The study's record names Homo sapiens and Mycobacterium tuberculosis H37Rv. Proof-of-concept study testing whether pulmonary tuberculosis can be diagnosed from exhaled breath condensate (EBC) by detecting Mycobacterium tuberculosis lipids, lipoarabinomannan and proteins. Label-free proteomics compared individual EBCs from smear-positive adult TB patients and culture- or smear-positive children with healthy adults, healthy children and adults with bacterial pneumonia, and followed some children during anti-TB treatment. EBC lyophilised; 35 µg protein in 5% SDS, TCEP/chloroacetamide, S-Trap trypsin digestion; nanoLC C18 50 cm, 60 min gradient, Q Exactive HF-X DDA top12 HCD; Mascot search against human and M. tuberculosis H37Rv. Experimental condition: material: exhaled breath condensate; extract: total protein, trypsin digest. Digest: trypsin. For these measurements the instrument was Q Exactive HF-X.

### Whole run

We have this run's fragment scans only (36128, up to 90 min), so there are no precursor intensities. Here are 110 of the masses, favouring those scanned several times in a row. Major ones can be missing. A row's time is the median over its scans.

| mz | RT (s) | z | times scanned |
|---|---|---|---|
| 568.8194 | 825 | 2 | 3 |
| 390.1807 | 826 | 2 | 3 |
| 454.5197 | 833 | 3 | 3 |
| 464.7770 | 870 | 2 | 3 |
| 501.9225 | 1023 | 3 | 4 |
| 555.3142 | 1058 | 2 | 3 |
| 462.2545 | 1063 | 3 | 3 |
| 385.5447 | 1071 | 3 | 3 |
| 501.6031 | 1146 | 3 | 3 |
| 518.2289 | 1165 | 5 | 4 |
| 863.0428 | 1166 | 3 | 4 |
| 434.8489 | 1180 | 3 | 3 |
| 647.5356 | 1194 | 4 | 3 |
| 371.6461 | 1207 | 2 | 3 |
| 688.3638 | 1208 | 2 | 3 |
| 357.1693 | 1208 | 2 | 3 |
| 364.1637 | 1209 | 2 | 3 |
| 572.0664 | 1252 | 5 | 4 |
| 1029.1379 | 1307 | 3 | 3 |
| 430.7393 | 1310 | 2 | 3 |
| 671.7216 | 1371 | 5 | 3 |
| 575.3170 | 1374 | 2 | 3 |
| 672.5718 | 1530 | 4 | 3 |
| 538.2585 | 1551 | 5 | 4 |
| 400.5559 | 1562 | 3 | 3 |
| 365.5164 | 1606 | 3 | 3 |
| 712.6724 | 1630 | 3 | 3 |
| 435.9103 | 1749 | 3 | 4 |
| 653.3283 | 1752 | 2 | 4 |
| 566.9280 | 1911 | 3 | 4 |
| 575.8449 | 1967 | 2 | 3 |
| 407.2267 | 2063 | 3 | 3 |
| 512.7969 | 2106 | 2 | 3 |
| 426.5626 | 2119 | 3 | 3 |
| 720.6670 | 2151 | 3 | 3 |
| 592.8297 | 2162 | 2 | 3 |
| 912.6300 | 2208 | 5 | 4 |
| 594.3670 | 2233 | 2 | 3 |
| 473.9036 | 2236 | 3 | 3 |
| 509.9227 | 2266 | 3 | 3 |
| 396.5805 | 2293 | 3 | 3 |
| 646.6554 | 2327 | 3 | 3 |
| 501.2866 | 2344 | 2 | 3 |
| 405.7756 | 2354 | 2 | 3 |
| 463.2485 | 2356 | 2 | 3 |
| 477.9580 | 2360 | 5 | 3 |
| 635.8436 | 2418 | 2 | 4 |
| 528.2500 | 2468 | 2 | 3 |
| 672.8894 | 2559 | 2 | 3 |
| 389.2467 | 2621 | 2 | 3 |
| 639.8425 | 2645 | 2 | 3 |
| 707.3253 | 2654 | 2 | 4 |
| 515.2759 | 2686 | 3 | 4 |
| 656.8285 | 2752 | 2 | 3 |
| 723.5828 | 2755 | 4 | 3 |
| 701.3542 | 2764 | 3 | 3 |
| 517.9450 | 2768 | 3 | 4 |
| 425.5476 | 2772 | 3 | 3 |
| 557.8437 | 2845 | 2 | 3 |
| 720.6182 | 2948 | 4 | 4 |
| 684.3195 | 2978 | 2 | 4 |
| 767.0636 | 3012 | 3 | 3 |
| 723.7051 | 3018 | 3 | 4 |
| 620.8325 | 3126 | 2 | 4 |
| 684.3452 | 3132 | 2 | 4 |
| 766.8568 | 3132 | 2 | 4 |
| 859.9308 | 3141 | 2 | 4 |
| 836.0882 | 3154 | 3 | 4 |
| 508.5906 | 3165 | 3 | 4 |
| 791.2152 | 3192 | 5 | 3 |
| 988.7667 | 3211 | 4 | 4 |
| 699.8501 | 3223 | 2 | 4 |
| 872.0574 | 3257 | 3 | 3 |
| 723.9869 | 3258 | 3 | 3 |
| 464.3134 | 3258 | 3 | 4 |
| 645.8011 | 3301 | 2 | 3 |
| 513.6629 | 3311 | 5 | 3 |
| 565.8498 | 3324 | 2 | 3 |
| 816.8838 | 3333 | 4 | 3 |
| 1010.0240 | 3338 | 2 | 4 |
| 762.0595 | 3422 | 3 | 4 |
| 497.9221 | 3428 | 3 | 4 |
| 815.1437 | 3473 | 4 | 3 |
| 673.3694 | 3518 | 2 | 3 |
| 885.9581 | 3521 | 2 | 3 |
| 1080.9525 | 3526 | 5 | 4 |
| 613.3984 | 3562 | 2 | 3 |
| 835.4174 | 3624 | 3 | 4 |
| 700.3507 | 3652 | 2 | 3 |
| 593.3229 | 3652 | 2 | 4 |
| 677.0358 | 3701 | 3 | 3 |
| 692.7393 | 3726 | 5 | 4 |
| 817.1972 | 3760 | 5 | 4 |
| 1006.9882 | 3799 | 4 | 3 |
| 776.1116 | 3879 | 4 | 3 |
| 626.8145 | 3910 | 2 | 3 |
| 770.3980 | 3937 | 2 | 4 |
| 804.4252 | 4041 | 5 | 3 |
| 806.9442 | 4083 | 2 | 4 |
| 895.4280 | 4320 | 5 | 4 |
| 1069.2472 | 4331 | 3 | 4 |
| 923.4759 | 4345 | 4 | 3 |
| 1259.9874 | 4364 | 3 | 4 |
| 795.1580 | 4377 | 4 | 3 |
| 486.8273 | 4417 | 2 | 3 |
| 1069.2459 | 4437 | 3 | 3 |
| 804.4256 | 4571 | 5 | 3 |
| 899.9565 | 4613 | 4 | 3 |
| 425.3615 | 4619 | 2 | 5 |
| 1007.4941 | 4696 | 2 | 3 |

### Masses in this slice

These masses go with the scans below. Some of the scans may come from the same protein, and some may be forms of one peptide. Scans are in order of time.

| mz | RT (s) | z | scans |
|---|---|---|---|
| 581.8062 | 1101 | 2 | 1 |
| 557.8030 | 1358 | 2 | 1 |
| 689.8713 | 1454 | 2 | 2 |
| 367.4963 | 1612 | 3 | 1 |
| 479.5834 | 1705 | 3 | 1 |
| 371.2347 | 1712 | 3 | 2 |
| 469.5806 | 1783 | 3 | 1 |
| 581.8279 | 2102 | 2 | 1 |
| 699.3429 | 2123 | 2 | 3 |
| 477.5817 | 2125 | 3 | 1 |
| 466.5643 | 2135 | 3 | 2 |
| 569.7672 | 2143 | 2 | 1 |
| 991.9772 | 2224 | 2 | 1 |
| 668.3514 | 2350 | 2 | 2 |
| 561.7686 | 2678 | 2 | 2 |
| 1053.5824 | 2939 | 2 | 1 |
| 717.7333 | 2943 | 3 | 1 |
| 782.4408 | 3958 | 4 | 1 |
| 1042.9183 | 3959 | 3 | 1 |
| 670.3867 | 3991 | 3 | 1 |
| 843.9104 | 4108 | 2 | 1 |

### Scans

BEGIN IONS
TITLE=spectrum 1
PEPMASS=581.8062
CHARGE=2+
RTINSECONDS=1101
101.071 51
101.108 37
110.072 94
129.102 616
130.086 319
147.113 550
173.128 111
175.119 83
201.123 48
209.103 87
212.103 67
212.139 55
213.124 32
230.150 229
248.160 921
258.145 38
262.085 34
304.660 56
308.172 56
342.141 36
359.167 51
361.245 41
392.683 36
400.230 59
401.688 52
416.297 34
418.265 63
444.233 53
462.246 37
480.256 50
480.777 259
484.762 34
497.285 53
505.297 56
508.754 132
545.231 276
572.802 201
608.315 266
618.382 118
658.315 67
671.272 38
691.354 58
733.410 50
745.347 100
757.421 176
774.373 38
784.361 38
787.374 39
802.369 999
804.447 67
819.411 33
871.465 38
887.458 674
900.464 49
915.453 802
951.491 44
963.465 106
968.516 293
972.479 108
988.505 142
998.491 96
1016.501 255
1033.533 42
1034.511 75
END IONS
Explained peaks: 147.113 (y1 +K), 248.160 (y2 +T), 361.245 (y3 +I), 418.265 (y4 +G), 505.297 (y5 +S), 618.382 (y6 +L), 733.410 (y7 +D), 804.447 (y8 +A), 480.777 (y9 2+ +R), 359.167 (b3 +SDR), 545.231 (b5 +AD), 658.315 (b6 +L), 745.347 (b7 +S), 802.369 (b8 +G), 401.688 (b8 2+), 915.453 (b9 +I), 1016.501 (b10 +T), 508.754 (b10 2+), 129.102 (y1-H2O), 130.086 (y1-NH3), 230.150 (y2-H2O), 342.141 (b3-NH3), 784.361 (b8-H2O), 392.683 (b8-H2O 2+), 998.491 (b10-H2O), 774.373 (a8), 887.458 (a9), 988.505 (a10), 572.802 (precursor-H2O 2+), 173.128 (internal LS-CO), 201.123 (internal LS), 258.145 (internal LSG), 101.108 (immonium K)
Peptide candidates:
1. SDRADLSGITK | 99%

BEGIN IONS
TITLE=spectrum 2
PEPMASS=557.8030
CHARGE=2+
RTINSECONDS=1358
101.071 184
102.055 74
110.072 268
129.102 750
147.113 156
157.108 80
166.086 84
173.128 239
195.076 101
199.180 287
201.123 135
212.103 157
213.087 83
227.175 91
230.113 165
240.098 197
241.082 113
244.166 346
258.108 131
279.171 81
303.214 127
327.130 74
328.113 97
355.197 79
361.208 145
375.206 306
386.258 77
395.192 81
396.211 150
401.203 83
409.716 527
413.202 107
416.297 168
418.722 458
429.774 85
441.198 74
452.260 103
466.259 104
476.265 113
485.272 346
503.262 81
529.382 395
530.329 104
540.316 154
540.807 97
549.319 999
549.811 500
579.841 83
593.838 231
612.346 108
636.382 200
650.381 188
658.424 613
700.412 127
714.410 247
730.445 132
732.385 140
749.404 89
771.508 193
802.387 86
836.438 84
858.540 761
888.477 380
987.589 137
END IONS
Explained peaks: 166.086 (y1 +F), 279.171 (y2 +L), 503.262 (y4 +HS), 802.387 (y7 +NGQ), 612.346 (b6), 749.404 (b7 +H), 375.206 (b7 2+), 836.438 (b8 +S), 418.722 (b8 2+), 732.385 (b7-NH3), 409.716 (b8-H2O 2+), 466.259 (b9-H2O 2+), 101.071 (immonium Q), 110.072 (immonium H)
Peptide candidates:
1. KAINGQHSLF | 98%

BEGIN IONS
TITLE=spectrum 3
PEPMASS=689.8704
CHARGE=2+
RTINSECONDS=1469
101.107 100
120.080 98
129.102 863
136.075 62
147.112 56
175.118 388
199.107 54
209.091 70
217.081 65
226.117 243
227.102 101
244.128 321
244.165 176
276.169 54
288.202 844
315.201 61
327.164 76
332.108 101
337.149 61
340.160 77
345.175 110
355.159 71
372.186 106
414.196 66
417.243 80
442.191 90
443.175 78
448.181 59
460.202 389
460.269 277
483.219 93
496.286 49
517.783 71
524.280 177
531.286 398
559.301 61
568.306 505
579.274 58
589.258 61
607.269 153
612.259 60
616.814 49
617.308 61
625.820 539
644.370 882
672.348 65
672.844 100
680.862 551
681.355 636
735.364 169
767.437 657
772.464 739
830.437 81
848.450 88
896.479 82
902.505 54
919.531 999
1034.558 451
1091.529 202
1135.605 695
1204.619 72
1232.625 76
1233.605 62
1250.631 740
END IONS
Explained peaks: 175.118 (y1 +R), 288.202 (y2 +L), 417.243 (y3 +E), 531.286 (y4 +N), 644.370 (y5 +L), 772.464 (y6 +K), 919.531 (y7 +F), 460.269 (y7 2+), 1034.558 (y8 +D), 517.783 (y8 2+), 1135.605 (y9 +T), 568.306 (y9 2+), 1250.631 (y10 +D), 625.820 (y10 2+), 244.128 (b2 +KD), 345.175 (b3 +T), 460.202 (b4 +D), 607.269 (b5 +F), 735.364 (b6 +K), 848.450 (b7 +L), 1091.529 (b9 +NE), 1204.619 (b10 +L), 902.505 (y7-NH3), 559.301 (y9-H2O 2+), 1232.625 (y10-H2O), 1233.605 (y10-NH3), 616.814 (y10-H2O 2+), 617.308 (y10-NH3 2+), 226.117 (b2-H2O), 227.102 (b2-NH3), 327.164 (b3-H2O), 442.191 (b4-H2O), 443.175 (b4-NH3), 589.258 (b5-H2O), 830.437 (b7-H2O), 101.107 (a1), 579.274 (a5), 680.862 (precursor-H2O 2+), 681.355 (precursor-NH3 2+), 217.081 (internal DT), 276.169 (internal FK), 332.108 (internal DTD), 120.080 (immonium F)
Peptide candidates:
1. KDTDFKLNELR | 99%

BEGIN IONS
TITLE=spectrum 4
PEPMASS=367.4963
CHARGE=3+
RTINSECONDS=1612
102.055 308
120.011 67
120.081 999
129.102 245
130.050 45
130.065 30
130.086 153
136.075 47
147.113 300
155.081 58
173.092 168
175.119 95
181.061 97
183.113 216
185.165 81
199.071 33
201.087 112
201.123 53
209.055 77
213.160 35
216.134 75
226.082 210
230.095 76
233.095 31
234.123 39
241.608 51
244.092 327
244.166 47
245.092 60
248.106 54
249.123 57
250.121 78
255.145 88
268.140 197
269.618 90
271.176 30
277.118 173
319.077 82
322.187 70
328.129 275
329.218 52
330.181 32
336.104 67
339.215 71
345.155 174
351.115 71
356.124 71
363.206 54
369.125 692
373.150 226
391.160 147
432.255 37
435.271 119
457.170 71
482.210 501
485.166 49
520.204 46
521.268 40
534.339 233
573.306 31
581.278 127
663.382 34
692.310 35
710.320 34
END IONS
Explained peaks: 147.113 (y1 +K), 369.125 (y2 +C(+119.00)), 482.210 (y3 +L), 241.608 (y3 2+), 581.278 (y4 +V), 710.320 (y5 +E), 244.092 (b2 +EN), 391.160 (b3 +F), 520.204 (b4 +E), 129.102 (y1-H2O), 130.086 (y1-NH3), 351.115 (y2-H2O), 233.095 (y3-NH3 2+), 692.310 (y5-H2O), 226.082 (b2-H2O), 373.150 (b3-H2O), 102.055 (a1), 185.165 (internal VL-CO), 213.160 (internal VL), 249.123 (internal FE-CO), 277.118 (internal FE), 336.104 (internal LC(+119.00)), 120.081 (immonium F)
Peptide candidates:
1. ENFEVLC(+119.00)K | 90%

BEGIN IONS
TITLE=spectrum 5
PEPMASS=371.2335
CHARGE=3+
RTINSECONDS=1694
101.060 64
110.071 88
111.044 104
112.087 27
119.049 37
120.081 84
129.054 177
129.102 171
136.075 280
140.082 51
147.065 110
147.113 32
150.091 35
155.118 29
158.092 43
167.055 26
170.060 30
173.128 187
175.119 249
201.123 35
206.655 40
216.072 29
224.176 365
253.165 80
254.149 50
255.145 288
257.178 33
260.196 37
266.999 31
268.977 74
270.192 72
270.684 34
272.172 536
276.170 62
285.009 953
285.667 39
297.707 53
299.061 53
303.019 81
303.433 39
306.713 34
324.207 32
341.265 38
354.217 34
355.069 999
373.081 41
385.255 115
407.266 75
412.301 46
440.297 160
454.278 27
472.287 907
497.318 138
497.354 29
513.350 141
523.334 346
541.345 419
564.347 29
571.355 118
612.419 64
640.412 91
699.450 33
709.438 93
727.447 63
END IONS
Explained peaks: 147.113 (y1 +K), 541.345 (y5), 640.412 (y6 +V), 727.447 (y7 +S), 385.255 (b3 +KQK), 472.287 (b4 +S), 571.355 (b5 +V), 129.102 (y1-H2O), 523.334 (y5-H2O), 709.438 (y7-H2O), 120.081 (b2-H2O 2+), 454.278 (b4-H2O)
Peptide candidates:
1. KQKSVSIPPK | 75%
2. another sequence or form | 25%
From: Dynein heavy chain domain-containing protein 1 (DNHD1, Q96M86), if the peptide is right

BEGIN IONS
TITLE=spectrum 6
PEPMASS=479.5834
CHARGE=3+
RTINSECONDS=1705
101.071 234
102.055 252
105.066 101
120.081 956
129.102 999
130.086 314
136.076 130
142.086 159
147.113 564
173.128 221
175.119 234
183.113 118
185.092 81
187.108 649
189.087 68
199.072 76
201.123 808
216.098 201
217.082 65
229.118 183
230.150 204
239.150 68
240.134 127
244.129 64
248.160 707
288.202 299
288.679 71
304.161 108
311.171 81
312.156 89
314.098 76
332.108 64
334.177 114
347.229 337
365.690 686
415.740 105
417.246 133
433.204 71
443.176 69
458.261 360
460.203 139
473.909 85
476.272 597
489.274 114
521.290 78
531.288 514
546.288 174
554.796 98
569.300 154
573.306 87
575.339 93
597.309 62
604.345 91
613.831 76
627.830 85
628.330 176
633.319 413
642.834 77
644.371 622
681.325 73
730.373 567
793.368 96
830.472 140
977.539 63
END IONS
Compared with scan 3, the neutral mass is about 58.00 Da heavier. Shared peaks include that scan's b2, b4, y1, y2, y3, y4 and y5. Shifted by that mass, divided by the ion's charge: scan 3's b6 to 793.368, y6 to 830.472, y7 to 977.539, y7 2+ to 489.274, y9 2+ to 597.309.
Explained peaks: 175.119 (y1 +R), 288.202 (y2 +L), 417.246 (y3 +E), 531.288 (y4 +N), 644.371 (y5 +L), 830.472 (y6 +K(+58.01)), 415.740 (y6 2+), 977.539 (y7 +F), 489.274 (y7 2+), 597.309 (y9 2+ +TD), 244.129 (b2 +KD), 460.203 (b4 +TD), 793.368 (b6 +FK(+58.01)), 443.176 (b4-NH3), 473.909 (precursor-NH3 3+), 314.098 (internal DTD-H2O), 332.108 (internal DTD), 102.055 (immonium E), 120.081 (immonium F)
Peptide candidates:
1. KDTDFK(+58.01)LNELR | 75%
2. another sequence or form | 25%

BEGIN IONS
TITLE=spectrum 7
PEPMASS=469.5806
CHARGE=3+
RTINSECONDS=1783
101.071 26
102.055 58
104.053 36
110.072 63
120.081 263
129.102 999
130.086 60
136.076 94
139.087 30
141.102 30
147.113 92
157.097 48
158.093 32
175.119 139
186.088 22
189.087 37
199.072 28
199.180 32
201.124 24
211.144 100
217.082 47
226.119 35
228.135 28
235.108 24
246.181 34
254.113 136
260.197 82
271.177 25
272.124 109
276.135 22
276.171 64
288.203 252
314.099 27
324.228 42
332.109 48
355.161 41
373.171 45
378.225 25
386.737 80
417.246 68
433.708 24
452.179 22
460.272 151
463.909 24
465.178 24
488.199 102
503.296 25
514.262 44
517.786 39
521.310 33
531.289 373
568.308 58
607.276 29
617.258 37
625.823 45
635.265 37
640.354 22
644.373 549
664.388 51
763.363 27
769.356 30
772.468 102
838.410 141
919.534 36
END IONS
Relative to scan 3, the neutral mass is about 27.99 Da heavier. The peaks in common include scan 3's y4, y5, y6, y7, y7 2+, y8 2+, y9 2+ and y10 2+. Moved by the same mass: that scan's b2 to 272.124, b3 to 373.171, b4 to 488.199, b5 to 635.265, b6 to 763.363.
Explained peaks: 175.119 (y1 +R), 288.203 (y2 +L), 417.246 (y3 +E), 531.289 (y4 +N), 644.373 (y5 +L), 772.468 (y6 +K), 386.737 (y6 2+), 919.534 (y7 +F), 460.272 (y7 2+), 517.786 (y8 2+ +D), 568.308 (y9 2+ +T), 625.823 (y10 2+ +D), 157.097 (b1 +(+27.99)-K), 272.124 (b2 +D), 373.171 (b3 +T), 488.199 (b4 +D), 635.265 (b5 +F), 763.363 (b6 +K), 158.093 (y1-NH3), 271.177 (y2-NH3), 514.262 (y4-NH3), 378.225 (y6-NH3 2+), 254.113 (b2-H2O), 355.161 (b3-H2O), 617.258 (b5-H2O), 129.102 (a1), 607.276 (a5), 463.909 (precursor-NH3 3+), 189.087 (internal DT-CO), 199.072 (internal DT-H2O), 217.082 (internal DT), 228.135 (internal LN), 276.171 (internal FK), 314.099 (internal DTD-H2O), 332.109 (internal DTD), 503.296 (internal FKLN), 102.055 (immonium E), 120.081 (immonium F)
Peptide candidates:
1. (+27.99)-KDTDFKLNELR | 90%

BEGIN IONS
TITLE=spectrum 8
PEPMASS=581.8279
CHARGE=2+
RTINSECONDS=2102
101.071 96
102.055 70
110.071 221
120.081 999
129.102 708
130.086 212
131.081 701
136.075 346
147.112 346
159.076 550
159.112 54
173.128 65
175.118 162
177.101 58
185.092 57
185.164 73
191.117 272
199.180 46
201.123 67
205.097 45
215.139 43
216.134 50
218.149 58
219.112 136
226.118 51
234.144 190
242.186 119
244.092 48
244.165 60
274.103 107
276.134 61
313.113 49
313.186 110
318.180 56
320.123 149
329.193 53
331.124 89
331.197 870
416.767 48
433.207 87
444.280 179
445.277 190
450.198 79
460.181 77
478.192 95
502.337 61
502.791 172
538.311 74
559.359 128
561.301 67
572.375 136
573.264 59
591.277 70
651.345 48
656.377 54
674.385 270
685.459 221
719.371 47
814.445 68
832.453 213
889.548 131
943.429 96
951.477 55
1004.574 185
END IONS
Explained peaks: 147.112 (y1 +K), 234.144 (y2 +S), 331.197 (y3 +P), 444.280 (y4 +I), 572.375 (y5 +K), 685.459 (y6 +L), 416.767 (y7 2+ +F), 889.548 (y8 +G), 445.277 (y8 2+), 1004.574 (y9 +D), 502.791 (y9 2+), 538.311 (y10 2+ +A), 159.076 (b2 +SA), 274.103 (b3 +D), 331.124 (b4 +G), 478.192 (b5 +F), 591.277 (b6 +L), 719.371 (b7 +K), 832.453 (b8 +I), 129.102 (y1-H2O), 130.086 (y1-NH3), 216.134 (y2-H2O), 313.186 (y3-H2O), 313.113 (b4-H2O), 460.181 (b5-H2O), 573.264 (b6-H2O), 814.445 (b8-H2O), 131.081 (a2), 450.198 (a5), 177.101 (internal GF-CO), 185.092 (internal PS), 205.097 (internal GF), 242.186 (internal LK), 244.092 (internal ADG), 318.180 (internal GFL), 320.123 (internal DGF), 433.207 (internal DGFL), 502.337 (internal FLKI), 120.081 (immonium F)
Peptide candidates:
1. SADGFLKIPSK | 99%

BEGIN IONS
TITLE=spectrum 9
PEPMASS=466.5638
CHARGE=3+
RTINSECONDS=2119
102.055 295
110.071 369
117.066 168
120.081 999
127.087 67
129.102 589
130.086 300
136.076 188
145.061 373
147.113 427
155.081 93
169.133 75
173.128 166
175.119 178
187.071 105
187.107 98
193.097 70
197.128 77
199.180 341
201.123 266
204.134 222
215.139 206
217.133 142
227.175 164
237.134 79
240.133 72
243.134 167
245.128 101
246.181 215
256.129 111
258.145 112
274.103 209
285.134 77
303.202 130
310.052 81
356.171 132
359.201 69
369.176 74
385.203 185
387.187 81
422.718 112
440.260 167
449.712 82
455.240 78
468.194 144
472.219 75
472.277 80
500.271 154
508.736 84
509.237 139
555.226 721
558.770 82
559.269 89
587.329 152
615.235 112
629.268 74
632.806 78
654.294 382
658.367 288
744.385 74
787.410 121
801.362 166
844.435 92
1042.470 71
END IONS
Explained peaks: 147.113 (y1 +K), 246.181 (y2 +V), 468.194 (y3 +C(+119.00)), 555.226 (y4 +S), 654.294 (y5 +V), 801.362 (y6 +F), 449.712 (y7 2+ +P), 1042.470 (y9 +SG), 227.175 (b2 +IL), 500.271 (b5 +ESG), 744.385 (b7 +PF), 129.102 (y1-H2O), 130.086 (y1-NH3), 199.180 (a2), 472.277 (a5), 274.103 (internal ESG), 387.187 (internal LESG), 102.055 (immonium E), 120.081 (immonium F)
Peptide candidates:
1. ILESGPFVSC(+119.00)VK | 90%

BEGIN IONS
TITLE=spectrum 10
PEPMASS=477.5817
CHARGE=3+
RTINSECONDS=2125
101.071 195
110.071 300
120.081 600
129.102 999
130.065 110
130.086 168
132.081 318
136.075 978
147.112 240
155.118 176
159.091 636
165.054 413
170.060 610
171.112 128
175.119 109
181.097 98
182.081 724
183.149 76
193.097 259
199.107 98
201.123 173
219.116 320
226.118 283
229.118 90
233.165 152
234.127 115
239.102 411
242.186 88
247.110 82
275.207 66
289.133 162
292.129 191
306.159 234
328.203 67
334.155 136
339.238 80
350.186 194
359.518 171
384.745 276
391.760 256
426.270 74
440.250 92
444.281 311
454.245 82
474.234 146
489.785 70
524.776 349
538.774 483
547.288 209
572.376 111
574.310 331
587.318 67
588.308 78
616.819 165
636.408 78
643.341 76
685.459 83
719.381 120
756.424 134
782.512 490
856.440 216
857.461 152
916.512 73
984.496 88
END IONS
Explained peaks: 182.081 (y1 +Y), 239.102 (y2 +G), 719.381 (y6), 856.440 (y7 +H), 984.496 (y8 +Q), 334.155 (b2 +WF), 547.288 (b8 2+), 538.774 (b8-NH3 2+), 588.308 (b9-NH3 2+), 616.819 (b10-NH3 2+), 306.159 (a2), 101.071 (immonium Q), 110.071 (immonium H), 120.081 (immonium F), 136.075 (immonium Y), 159.091 (immonium W)
Peptide candidates:
1. WFLQHRPQVGY | 99%
From: Cartilage oligomeric matrix protein (COMP, P49747) (or a close relative)

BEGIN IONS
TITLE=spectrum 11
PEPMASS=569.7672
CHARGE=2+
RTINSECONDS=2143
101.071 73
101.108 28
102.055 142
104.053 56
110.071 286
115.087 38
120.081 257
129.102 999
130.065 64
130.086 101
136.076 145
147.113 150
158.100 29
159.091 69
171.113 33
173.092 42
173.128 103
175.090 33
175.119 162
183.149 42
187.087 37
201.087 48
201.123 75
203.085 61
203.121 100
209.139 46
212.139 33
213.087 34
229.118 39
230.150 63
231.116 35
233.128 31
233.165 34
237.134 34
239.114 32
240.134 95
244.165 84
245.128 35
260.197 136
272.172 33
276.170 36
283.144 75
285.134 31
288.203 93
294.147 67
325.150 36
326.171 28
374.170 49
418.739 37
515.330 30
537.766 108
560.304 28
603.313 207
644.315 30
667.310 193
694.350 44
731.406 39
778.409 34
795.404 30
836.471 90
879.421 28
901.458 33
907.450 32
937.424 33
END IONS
Explained peaks: 147.113 (y1 +K), 294.147 (y2 +M(+15.99)), 667.310 (y5 +PFE), 795.404 (y6 +K), 129.102 (y1-H2O), 130.086 (y1-NH3), 230.150 (y2-CH4SO), 603.313 (y5-CH4SO), 325.150 (y5-H2O 2+), 731.406 (y6-CH4SO), 187.087 (a1), 537.766 (precursor-CH4SO 2+), 101.108 (immonium K), 102.055 (immonium E), 104.053 (immonium M), 120.081 (immonium F), 159.091 (immonium W)
Peptide candidates:
1. (+27.99)-WEKPFEM(+15.99)K | 75%
2. another sequence or form | 25%

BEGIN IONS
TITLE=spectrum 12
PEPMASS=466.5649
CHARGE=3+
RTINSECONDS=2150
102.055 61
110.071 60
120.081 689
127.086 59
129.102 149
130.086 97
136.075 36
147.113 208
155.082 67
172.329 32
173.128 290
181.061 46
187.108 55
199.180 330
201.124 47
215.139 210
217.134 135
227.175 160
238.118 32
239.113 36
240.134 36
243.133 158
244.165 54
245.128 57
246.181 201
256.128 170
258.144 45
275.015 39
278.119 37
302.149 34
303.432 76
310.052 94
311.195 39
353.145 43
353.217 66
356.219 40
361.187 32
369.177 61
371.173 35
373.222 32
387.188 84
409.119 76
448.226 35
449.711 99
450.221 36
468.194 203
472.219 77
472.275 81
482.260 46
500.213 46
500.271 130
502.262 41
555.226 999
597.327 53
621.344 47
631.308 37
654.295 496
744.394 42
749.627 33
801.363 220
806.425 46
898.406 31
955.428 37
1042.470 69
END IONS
Same precursor as scan 9. Shared peaks include that scan's y1, y2, y3, y4, y5, y6, y7 2+ and y9.
Explained peaks: 147.113 (y1 +K), 246.181 (y2 +V), 468.194 (y3 +C(+119.00)), 555.226 (y4 +S), 278.119 (y4 2+), 654.295 (y5 +V), 801.363 (y6 +F), 449.711 (y7 2+ +P), 955.428 (y8 +G), 1042.470 (y9 +S), 227.175 (b2 +IL), 356.219 (b3 +E), 500.271 (b5 +SG), 597.327 (b6 +P), 744.394 (b7 +F), 129.102 (y1-H2O), 130.086 (y1-NH3), 482.260 (b5-H2O), 199.180 (a2), 472.275 (a5), 127.086 (internal GP-CO), 155.082 (internal GP), 187.108 (internal VS), 215.139 (internal LE-CO), 217.134 (internal PF-CO), 243.133 (internal LE), 245.128 (internal PF), 302.149 (internal GPF), 310.052 (internal SC(+119.00)), 387.188 (internal LESG), 409.119 (internal VSC(+119.00)), 102.055 (immonium E), 120.081 (immonium F)
Peptide candidates:
1. ILESGPFVSC(+119.00)VK | 90%

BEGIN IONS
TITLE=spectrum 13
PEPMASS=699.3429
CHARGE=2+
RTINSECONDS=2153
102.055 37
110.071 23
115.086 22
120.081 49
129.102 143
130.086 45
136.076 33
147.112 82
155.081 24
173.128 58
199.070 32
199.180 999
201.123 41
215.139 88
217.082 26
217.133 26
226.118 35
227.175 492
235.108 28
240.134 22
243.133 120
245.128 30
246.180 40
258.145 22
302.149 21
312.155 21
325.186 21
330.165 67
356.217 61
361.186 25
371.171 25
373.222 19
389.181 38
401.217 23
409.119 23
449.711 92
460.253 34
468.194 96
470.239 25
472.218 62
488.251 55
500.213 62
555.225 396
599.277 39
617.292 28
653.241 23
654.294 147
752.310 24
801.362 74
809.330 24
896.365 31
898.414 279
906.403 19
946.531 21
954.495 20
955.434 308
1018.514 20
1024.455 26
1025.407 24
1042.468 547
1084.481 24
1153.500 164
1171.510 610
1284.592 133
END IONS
The same neutral mass as scan 12, in a different charge state and at about the same time. The peaks in common include scan 12's y2, y3, y4, y5, y6, y7 2+, y8 and y9.
Explained peaks: 147.112 (y1 +K), 246.180 (y2 +V), 468.194 (y3 +C(+119.00)), 555.225 (y4 +S), 654.294 (y5 +V), 801.362 (y6 +F), 898.414 (y7 +P), 449.711 (y7 2+), 955.434 (y8 +G), 1042.468 (y9 +S), 1171.510 (y10 +E), 1284.592 (y11 +L), 227.175 (b2 +IL), 356.217 (b3 +E), 129.102 (y1-H2O), 130.086 (y1-NH3), 1024.455 (y9-H2O), 1153.500 (y10-H2O), 199.180 (a2), 155.081 (internal GP), 199.070 (internal ES-H2O), 215.139 (internal LE-CO), 217.082 (internal ES), 217.133 (internal PF-CO), 243.133 (internal LE), 245.128 (internal PF), 302.149 (internal GPF), 312.155 (internal LES-H2O), 330.165 (internal LES), 389.181 (internal SGPF), 401.217 (internal GPFV), 409.119 (internal VSC(+119.00)), 653.241 (internal PFVSC(+119.00)), 752.310 (internal PFVSC(+119.00)V), 102.055 (immonium E), 120.081 (immonium F)
Peptide candidates:
1. ILESGPFVSC(+119.00)VK | 90%

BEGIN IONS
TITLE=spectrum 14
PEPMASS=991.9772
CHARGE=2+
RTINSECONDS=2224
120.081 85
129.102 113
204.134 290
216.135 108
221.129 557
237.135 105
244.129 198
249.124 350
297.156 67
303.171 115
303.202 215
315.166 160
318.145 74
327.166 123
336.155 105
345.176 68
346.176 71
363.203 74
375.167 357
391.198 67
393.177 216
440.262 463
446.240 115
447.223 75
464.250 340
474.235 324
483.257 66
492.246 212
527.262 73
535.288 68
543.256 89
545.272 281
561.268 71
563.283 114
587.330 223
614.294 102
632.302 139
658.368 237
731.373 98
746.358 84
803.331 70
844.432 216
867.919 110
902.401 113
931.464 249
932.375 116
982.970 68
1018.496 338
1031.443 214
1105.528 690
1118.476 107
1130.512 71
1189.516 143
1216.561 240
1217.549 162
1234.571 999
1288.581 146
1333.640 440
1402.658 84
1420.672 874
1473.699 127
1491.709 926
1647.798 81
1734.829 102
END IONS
Explained peaks: 204.134 (y2 +GK), 303.202 (y3 +V), 440.262 (y4 +H), 587.330 (y5 +F), 658.368 (y6 +A), 844.432 (y8 +GE), 931.464 (y9 +S), 1018.496 (y10 +S), 1105.528 (y11 +S), 1234.571 (y12 +E), 1333.640 (y13 +V), 1420.672 (y14 +S), 1491.709 (y15 +A), 746.358 (y15 2+), 1647.798 (y17 +GV), 1734.829 (y18 +S), 867.919 (y18 2+), 249.124 (b2 +TF), 336.155 (b3 +S), 393.177 (b4 +G), 492.246 (b5 +V), 563.283 (b6 +A), 129.102 (y1-H2O), 1216.561 (y12-H2O), 1217.549 (y12-NH3), 1402.658 (y14-H2O), 1473.699 (y15-H2O), 318.145 (b3-H2O), 375.167 (b4-H2O), 474.235 (b5-H2O), 545.272 (b6-H2O), 632.302 (b7-H2O), 731.373 (b8-H2O), 221.129 (a2), 464.250 (a5), 535.288 (a6), 982.970 (precursor-H2O 2+), 237.135 (internal HV), 244.129 (internal SGV), 315.166 (internal SGVA), 391.198 (internal FSGV), 120.081 (immonium F)
Peptide candidates:
1. TFSGVASVESSSGEAFHVGK | 99%

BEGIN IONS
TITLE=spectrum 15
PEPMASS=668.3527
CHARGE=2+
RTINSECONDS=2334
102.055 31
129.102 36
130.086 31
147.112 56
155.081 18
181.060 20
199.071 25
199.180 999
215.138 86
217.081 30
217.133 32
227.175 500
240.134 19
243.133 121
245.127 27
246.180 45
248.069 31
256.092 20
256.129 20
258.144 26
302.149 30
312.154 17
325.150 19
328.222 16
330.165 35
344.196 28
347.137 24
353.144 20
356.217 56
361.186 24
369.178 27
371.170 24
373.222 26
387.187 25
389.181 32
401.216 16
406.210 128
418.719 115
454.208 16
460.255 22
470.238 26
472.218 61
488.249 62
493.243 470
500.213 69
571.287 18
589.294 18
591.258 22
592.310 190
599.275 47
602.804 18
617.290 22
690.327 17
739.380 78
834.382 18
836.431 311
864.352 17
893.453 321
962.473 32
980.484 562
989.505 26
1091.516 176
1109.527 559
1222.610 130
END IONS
Relative to scan 9, this peptide measures about 61.98 Da lighter. Shared peaks include scan 9's b2, y1 and y2. Shifted by that mass, divided by the ion's charge: scan 9's y3 to 406.210, y4 to 493.243, y5 to 592.310, y6 to 739.380, y7 2+ to 418.719.
Explained peaks: 147.112 (y1 +K), 246.180 (y2 +V), 406.210 (y3 +C(+57.02)), 493.243 (y4 +S), 592.310 (y5 +V), 739.380 (y6 +F), 836.431 (y7 +P), 418.719 (y7 2+), 893.453 (y8 +G), 980.484 (y9 +S), 1109.527 (y10 +E), 1222.610 (y11 +L), 227.175 (b2 +IL), 356.217 (b3 +E), 129.102 (y1-H2O), 130.086 (y1-NH3), 389.181 (y3-NH3), 361.186 (y6-H2O 2+), 962.473 (y9-H2O), 1091.516 (y10-H2O), 602.804 (y11-H2O 2+), 199.180 (a2), 328.222 (a3), 155.081 (internal GP), 199.071 (internal ES-H2O), 215.138 (internal LE-CO), 217.081 (internal ES), 217.133 (internal PF-CO), 243.133 (internal LE), 245.127 (internal PF), 248.069 (internal SC(+57.02)), 302.149 (internal GPF), 312.154 (internal LES-H2O), 330.165 (internal LES), 344.196 (internal PFV), 347.137 (internal VSC(+57.02)), 387.187 (internal LESG), 401.216 (internal GPFV), 591.258 (internal PFVSC(+57.02)), 690.327 (internal PFVSC(+57.02)V), 102.055 (immonium E)
Peptide candidates:
1. ILESGPFVSC(+57.02)VK | 99%

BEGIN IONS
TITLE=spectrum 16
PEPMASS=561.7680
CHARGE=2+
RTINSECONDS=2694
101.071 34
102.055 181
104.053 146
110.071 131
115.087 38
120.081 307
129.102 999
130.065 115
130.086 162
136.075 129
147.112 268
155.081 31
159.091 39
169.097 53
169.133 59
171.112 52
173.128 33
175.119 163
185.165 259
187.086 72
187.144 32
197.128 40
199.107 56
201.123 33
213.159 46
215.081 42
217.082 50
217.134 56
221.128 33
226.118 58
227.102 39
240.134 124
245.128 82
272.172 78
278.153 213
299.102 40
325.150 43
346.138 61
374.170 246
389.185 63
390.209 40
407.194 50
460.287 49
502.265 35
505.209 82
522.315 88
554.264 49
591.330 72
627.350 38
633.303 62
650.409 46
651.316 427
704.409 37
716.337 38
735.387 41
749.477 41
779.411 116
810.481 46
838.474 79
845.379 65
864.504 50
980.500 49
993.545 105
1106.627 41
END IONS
Explained peaks: 147.112 (y1 +K), 278.153 (y2 +M), 407.194 (y3 +E), 554.264 (y4 +F), 651.316 (y5 +P), 779.411 (y6 +K), 390.209 (y6 2+), 215.081 (b1 +(+27.99)-W), 716.337 (b5), 845.379 (b6 +E), 129.102 (y1-H2O), 130.086 (y1-NH3), 389.185 (y3-H2O), 633.303 (y5-H2O), 187.086 (a1), 374.170 (internal PFE), 502.265 (internal EKPF), 505.209 (internal PFEM), 102.055 (immonium E), 104.053 (immonium M), 120.081 (immonium F), 159.091 (immonium W)
Peptide candidates:
1. (+27.99)-WEKPFEMK | 90%

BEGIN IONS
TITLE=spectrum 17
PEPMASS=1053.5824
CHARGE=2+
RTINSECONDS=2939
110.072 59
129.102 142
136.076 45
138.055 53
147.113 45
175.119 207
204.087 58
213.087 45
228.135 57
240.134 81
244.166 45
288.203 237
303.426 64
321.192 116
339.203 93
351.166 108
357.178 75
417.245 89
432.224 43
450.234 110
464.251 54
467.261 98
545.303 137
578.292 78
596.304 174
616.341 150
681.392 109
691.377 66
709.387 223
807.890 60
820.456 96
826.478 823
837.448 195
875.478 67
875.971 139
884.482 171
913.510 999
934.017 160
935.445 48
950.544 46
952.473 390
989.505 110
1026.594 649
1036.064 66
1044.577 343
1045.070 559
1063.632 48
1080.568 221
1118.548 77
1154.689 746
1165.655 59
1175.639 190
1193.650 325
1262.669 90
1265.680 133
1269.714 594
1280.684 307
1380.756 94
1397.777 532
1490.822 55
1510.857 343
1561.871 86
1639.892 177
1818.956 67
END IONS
Explained peaks: 175.119 (y1 +R), 288.203 (y2 +L), 417.245 (y3 +E), 545.303 (y4 +Q), 616.341 (y5 +A), 826.478 (y7 +PL), 913.510 (y8 +S), 1026.594 (y9 +L), 1154.689 (y10 +K), 1269.714 (y11 +D), 1397.777 (y12 +Q), 1510.857 (y13 +L), 1639.892 (y14 +E), 820.456 (y14 2+), 884.482 (y15 2+ +Q), 934.017 (y16 2+ +V), 240.134 (b2 +(-17.03)-QK), 339.203 (b3 +V), 467.261 (b4 +Q), 596.304 (b5 +E), 709.387 (b6 +L), 837.448 (b7 +Q), 952.473 (b8 +D), 1080.568 (b9 +K), 1193.650 (b10 +L), 1280.684 (b11 +S), 1490.822 (b13 +PL), 1561.871 (b14 +A), 1818.956 (b16 +QE), 1380.756 (y12-NH3), 875.478 (y15-H2O 2+), 875.971 (y15-NH3 2+), 321.192 (b3-H2O), 450.234 (b4-NH3), 578.292 (b5-H2O), 691.377 (b6-H2O), 935.445 (b8-NH3), 1175.639 (b10-H2O), 1262.669 (b11-H2O), 681.392 (a6), 1165.655 (a10), 1044.577 (precursor-H2O 2+), 1045.070 (precursor-NH3 2+), 228.135 (internal VQ), 357.178 (internal VQE)
Peptide candidates:
1. (-17.03)-QKVQELQDKLSPLAQELR | 99%

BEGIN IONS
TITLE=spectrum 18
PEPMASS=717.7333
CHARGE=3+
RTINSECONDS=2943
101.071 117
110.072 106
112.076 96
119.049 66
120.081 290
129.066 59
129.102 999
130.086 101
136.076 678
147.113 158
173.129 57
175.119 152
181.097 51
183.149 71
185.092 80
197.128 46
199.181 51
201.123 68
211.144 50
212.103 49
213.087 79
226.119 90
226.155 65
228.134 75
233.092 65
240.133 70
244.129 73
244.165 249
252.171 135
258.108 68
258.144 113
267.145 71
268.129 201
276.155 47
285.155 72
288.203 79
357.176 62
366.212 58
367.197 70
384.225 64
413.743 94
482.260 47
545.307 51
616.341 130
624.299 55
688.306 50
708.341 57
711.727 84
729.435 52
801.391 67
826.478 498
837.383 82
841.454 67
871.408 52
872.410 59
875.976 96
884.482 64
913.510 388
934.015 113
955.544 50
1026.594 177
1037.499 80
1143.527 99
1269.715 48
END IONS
Against scan 17, the neutral mass is about 45.03 Da heavier. Recurring here: that scan's y4, y5, y7, y8, y9, y11, y15 2+ and y16 2+. Shifted by that mass: scan 17's b2 to 285.155, b3 to 384.225.
Explained peaks: 175.119 (y1 +R), 288.203 (y2 +L), 545.307 (y4 +QE), 616.341 (y5 +A), 826.478 (y7 +PL), 413.743 (y7 2+), 913.510 (y8 +S), 1026.594 (y9 +L), 1269.715 (y11 +DK), 884.482 (y15 2+), 934.015 (y16 2+ +V), 285.155 (b2 +QK(+27.99)), 384.225 (b3 +V), 875.976 (y15-NH3 2+), 267.145 (b2-H2O), 268.129 (b2-NH3), 366.212 (b3-H2O), 367.197 (b3-NH3), 624.299 (b5-NH3), 101.071 (a1), 711.727 (precursor-H2O 3+), 357.176 (internal VQE)
Peptide candidates:
1. QK(+27.99)VQELQDKLSPLAQELR | 80%
2. (+27.99)-QKVQELQDKLSPLAQELR | 10%

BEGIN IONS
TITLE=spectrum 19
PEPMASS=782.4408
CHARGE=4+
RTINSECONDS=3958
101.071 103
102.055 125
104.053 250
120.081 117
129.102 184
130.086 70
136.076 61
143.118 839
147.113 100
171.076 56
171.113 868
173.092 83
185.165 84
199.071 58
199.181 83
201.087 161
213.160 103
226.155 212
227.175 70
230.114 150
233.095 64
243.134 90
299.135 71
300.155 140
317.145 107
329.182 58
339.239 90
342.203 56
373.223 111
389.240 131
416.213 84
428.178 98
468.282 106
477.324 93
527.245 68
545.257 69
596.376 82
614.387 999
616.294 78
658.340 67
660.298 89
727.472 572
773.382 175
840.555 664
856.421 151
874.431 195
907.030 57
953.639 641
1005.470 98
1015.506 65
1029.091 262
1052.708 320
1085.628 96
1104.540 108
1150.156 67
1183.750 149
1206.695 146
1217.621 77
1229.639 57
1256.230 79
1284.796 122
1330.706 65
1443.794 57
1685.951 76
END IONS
Explained peaks: 147.113 (y1 +K), 389.240 (y3 +LE), 614.387 (y5 +PK), 727.472 (y6 +L), 840.555 (y7 +I), 953.639 (y8 +L), 477.324 (y8 2+), 1052.708 (y9 +V), 1183.750 (y10 +M), 1284.796 (y11 +T), 907.030 (y16 2+), 1029.091 (y18 2+ +PF), 1085.628 (y19 2+ +L), 1150.156 (y20 2+ +E), 1206.695 (y21 2+ +L), 1256.230 (y22 2+ +V), 171.113 (b2 +VA), 300.155 (b3 +E), 616.294 (b6 +STQ), 129.102 (y1-H2O), 130.086 (y1-NH3), 596.376 (y5-H2O), 143.118 (a2), 173.092 (internal AE-CO), 185.165 (internal VL-CO), 199.181 (internal LI-CO), 201.087 (internal AE), 213.160 (internal VL), 226.155 (internal PK), 227.175 (internal LI), 230.114 (internal TQ), 233.095 (internal TM), 243.134 (internal LE), 299.135 (internal STQ-H2O), 317.145 (internal STQ), 329.182 (internal TQV), 339.239 (internal LPK), 342.203 (internal VLE), 373.223 (internal PFK), 416.213 (internal STQV), 468.282 (internal PKLE), 660.298 (internal PFKGDD), 101.071 (immonium Q), 102.055 (immonium E), 104.053 (immonium M), 120.081 (immonium F)
Peptide candidates:
1. VAESTQVLELPFKGDDITMVLILPKLEK | 99%

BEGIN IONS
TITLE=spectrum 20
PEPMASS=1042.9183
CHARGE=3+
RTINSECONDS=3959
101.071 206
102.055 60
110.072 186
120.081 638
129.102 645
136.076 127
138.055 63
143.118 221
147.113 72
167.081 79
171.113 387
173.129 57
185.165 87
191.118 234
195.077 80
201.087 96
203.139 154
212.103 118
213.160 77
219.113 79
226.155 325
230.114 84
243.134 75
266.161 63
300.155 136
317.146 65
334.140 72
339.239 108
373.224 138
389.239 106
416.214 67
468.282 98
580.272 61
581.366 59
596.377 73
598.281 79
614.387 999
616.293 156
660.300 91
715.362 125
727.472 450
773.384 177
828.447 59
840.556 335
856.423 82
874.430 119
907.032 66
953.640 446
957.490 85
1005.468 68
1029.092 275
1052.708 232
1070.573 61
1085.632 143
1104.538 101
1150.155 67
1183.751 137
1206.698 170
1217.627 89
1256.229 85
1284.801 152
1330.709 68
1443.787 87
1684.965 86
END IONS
Same neutral mass as scan 19, at another charge and at about the same time. The peaks in common include scan 19's y10, y11, y16 2+, y18 2+, y19 2+, y20 2+, y21 2+ and y22 2+.
Explained peaks: 147.113 (y1 +K), 389.239 (y3 +LE), 614.387 (y5 +PK), 727.472 (y6 +L), 840.556 (y7 +I), 953.640 (y8 +L), 1052.708 (y9 +V), 1183.751 (y10 +M), 1284.801 (y11 +T), 1684.965 (y15), 907.032 (y16 2+ +K), 1029.092 (y18 2+ +PF), 1085.632 (y19 2+ +L), 1150.155 (y20 2+ +E), 1206.698 (y21 2+ +L), 1256.229 (y22 2+ +V), 171.113 (b2 +VA), 300.155 (b3 +E), 616.293 (b6 +STQ), 715.362 (b7 +V), 828.447 (b8 +L), 957.490 (b9 +E), 1070.573 (b10 +L), 129.102 (y1-H2O), 596.377 (y5-H2O), 598.281 (b6-H2O), 143.118 (a2), 185.165 (internal VL-CO), 201.087 (internal AE), 212.103 (internal TQ-H2O), 213.160 (internal VL), 226.155 (internal PK), 230.114 (internal TQ), 243.134 (internal LE), 317.146 (internal STQ), 339.239 (internal LPK), 373.224 (internal PFK), 416.214 (internal STQV), 468.282 (internal PKLE), 660.300 (internal PFKGDD), 101.071 (immonium Q), 102.055 (immonium E), 120.081 (immonium F)
Peptide candidates:
1. VAESTQVLELPFKGDDITMVLILPKLEK | 99%

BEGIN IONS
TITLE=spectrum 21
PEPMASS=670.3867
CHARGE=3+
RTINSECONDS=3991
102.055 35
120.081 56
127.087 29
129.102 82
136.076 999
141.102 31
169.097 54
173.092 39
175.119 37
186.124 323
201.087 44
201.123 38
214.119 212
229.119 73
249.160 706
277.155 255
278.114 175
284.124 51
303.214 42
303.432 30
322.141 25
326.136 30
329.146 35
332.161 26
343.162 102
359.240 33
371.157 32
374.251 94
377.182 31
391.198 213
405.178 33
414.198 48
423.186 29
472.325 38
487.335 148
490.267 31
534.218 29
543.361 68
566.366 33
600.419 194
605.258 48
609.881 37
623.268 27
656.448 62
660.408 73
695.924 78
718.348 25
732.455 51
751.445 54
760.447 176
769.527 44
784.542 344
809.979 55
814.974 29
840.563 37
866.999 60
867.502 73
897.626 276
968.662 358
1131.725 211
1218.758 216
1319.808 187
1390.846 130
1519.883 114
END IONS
Explained peaks: 303.214 (y2 +RK), 374.251 (y3 +A), 487.335 (y4 +L), 600.419 (y5 +L), 784.542 (y7 +LA), 897.626 (y8 +L), 968.662 (y9 +A), 1131.725 (y10 +Y), 566.366 (y10 2+), 1218.758 (y11 +S), 609.881 (y11 2+), 1319.808 (y12 +T), 660.408 (y12 2+), 1390.846 (y13 +A), 695.924 (y13 2+), 1519.883 (y14 +E), 760.447 (y14 2+), 809.979 (y15 2+ +V), 866.999 (y16 2+ +N), 277.155 (b2 +LY), 391.198 (b3 +N), 490.267 (b4 +V), 129.102 (y1-H2O), 751.445 (y14-H2O 2+), 249.160 (a2), 173.092 (internal AT), 186.124 (internal NV-CO), 201.087 (internal EA), 201.123 (internal VE-CO), 214.119 (internal NV), 229.119 (internal VE), 278.114 (internal YN), 322.141 (internal SYA), 343.162 (internal NVE), 377.182 (internal YNV), 414.198 (internal NVEA), 423.186 (internal ATSY), 102.055 (immonium E), 136.076 (immonium Y), 867.502 (y16 2+ M+1)
Peptide candidates:
1. LYNVEATSYALLALLARK | 99%

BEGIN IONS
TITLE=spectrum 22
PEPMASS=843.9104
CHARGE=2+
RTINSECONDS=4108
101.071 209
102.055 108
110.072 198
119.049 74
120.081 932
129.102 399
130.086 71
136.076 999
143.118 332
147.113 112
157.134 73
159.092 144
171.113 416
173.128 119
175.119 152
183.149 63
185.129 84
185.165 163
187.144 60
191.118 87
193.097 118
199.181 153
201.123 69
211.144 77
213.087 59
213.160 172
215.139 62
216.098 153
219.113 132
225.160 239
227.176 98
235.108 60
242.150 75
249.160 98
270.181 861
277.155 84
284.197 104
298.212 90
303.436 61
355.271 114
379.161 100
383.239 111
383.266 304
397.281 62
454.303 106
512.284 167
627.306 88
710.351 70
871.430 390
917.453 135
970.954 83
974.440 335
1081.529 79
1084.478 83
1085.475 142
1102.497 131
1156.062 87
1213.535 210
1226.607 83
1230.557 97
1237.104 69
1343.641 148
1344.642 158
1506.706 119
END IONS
Explained peaks: no assignments
Peptide candidates: not identified

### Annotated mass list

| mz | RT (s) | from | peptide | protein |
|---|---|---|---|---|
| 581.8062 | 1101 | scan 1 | SDRADLSGITK | - |
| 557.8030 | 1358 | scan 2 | KAINGQHSLF | - |
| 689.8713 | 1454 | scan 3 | KDTDFKLNELR | - |
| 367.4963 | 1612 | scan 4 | ENFEVLC(+119.00)K | - |
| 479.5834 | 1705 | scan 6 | KDTDFK(+58.01)LNELR (uncertain) | - |
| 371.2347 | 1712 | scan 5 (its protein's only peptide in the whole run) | KQKSVSIPPK (uncertain) | DNHD1, if the peptide is right (rests on one peptide) |
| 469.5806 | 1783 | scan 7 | (+27.99)-KDTDFKLNELR | - |
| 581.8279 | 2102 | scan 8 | SADGFLKIPSK | - |
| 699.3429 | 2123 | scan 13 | ILESGPFVSC(+119.00)VK | - |
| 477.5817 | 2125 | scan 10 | WFLQHRPQVGY | COMP (or a close relative) |
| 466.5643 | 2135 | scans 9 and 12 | ILESGPFVSC(+119.00)VK | - |
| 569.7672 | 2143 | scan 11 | (+27.99)-WEKPFEM(+15.99)K (uncertain) | - |
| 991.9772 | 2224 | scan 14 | TFSGVASVESSSGEAFHVGK | - |
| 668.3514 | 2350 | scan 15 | ILESGPFVSC(+57.02)VK | - |
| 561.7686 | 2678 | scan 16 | (+27.99)-WEKPFEMK | - |
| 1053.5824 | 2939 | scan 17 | (-17.03)-QKVQELQDKLSPLAQELR | - |
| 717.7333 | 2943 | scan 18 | QK(+27.99)VQELQDKLSPLAQELR (site uncertain) | - |
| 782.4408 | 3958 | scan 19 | VAESTQVLELPFKGDDITMVLILPKLEK | - |
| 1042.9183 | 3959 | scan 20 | VAESTQVLELPFKGDDITMVLILPKLEK | - |
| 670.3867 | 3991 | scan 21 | LYNVEATSYALLALLARK | - |
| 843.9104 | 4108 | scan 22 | unknown | - |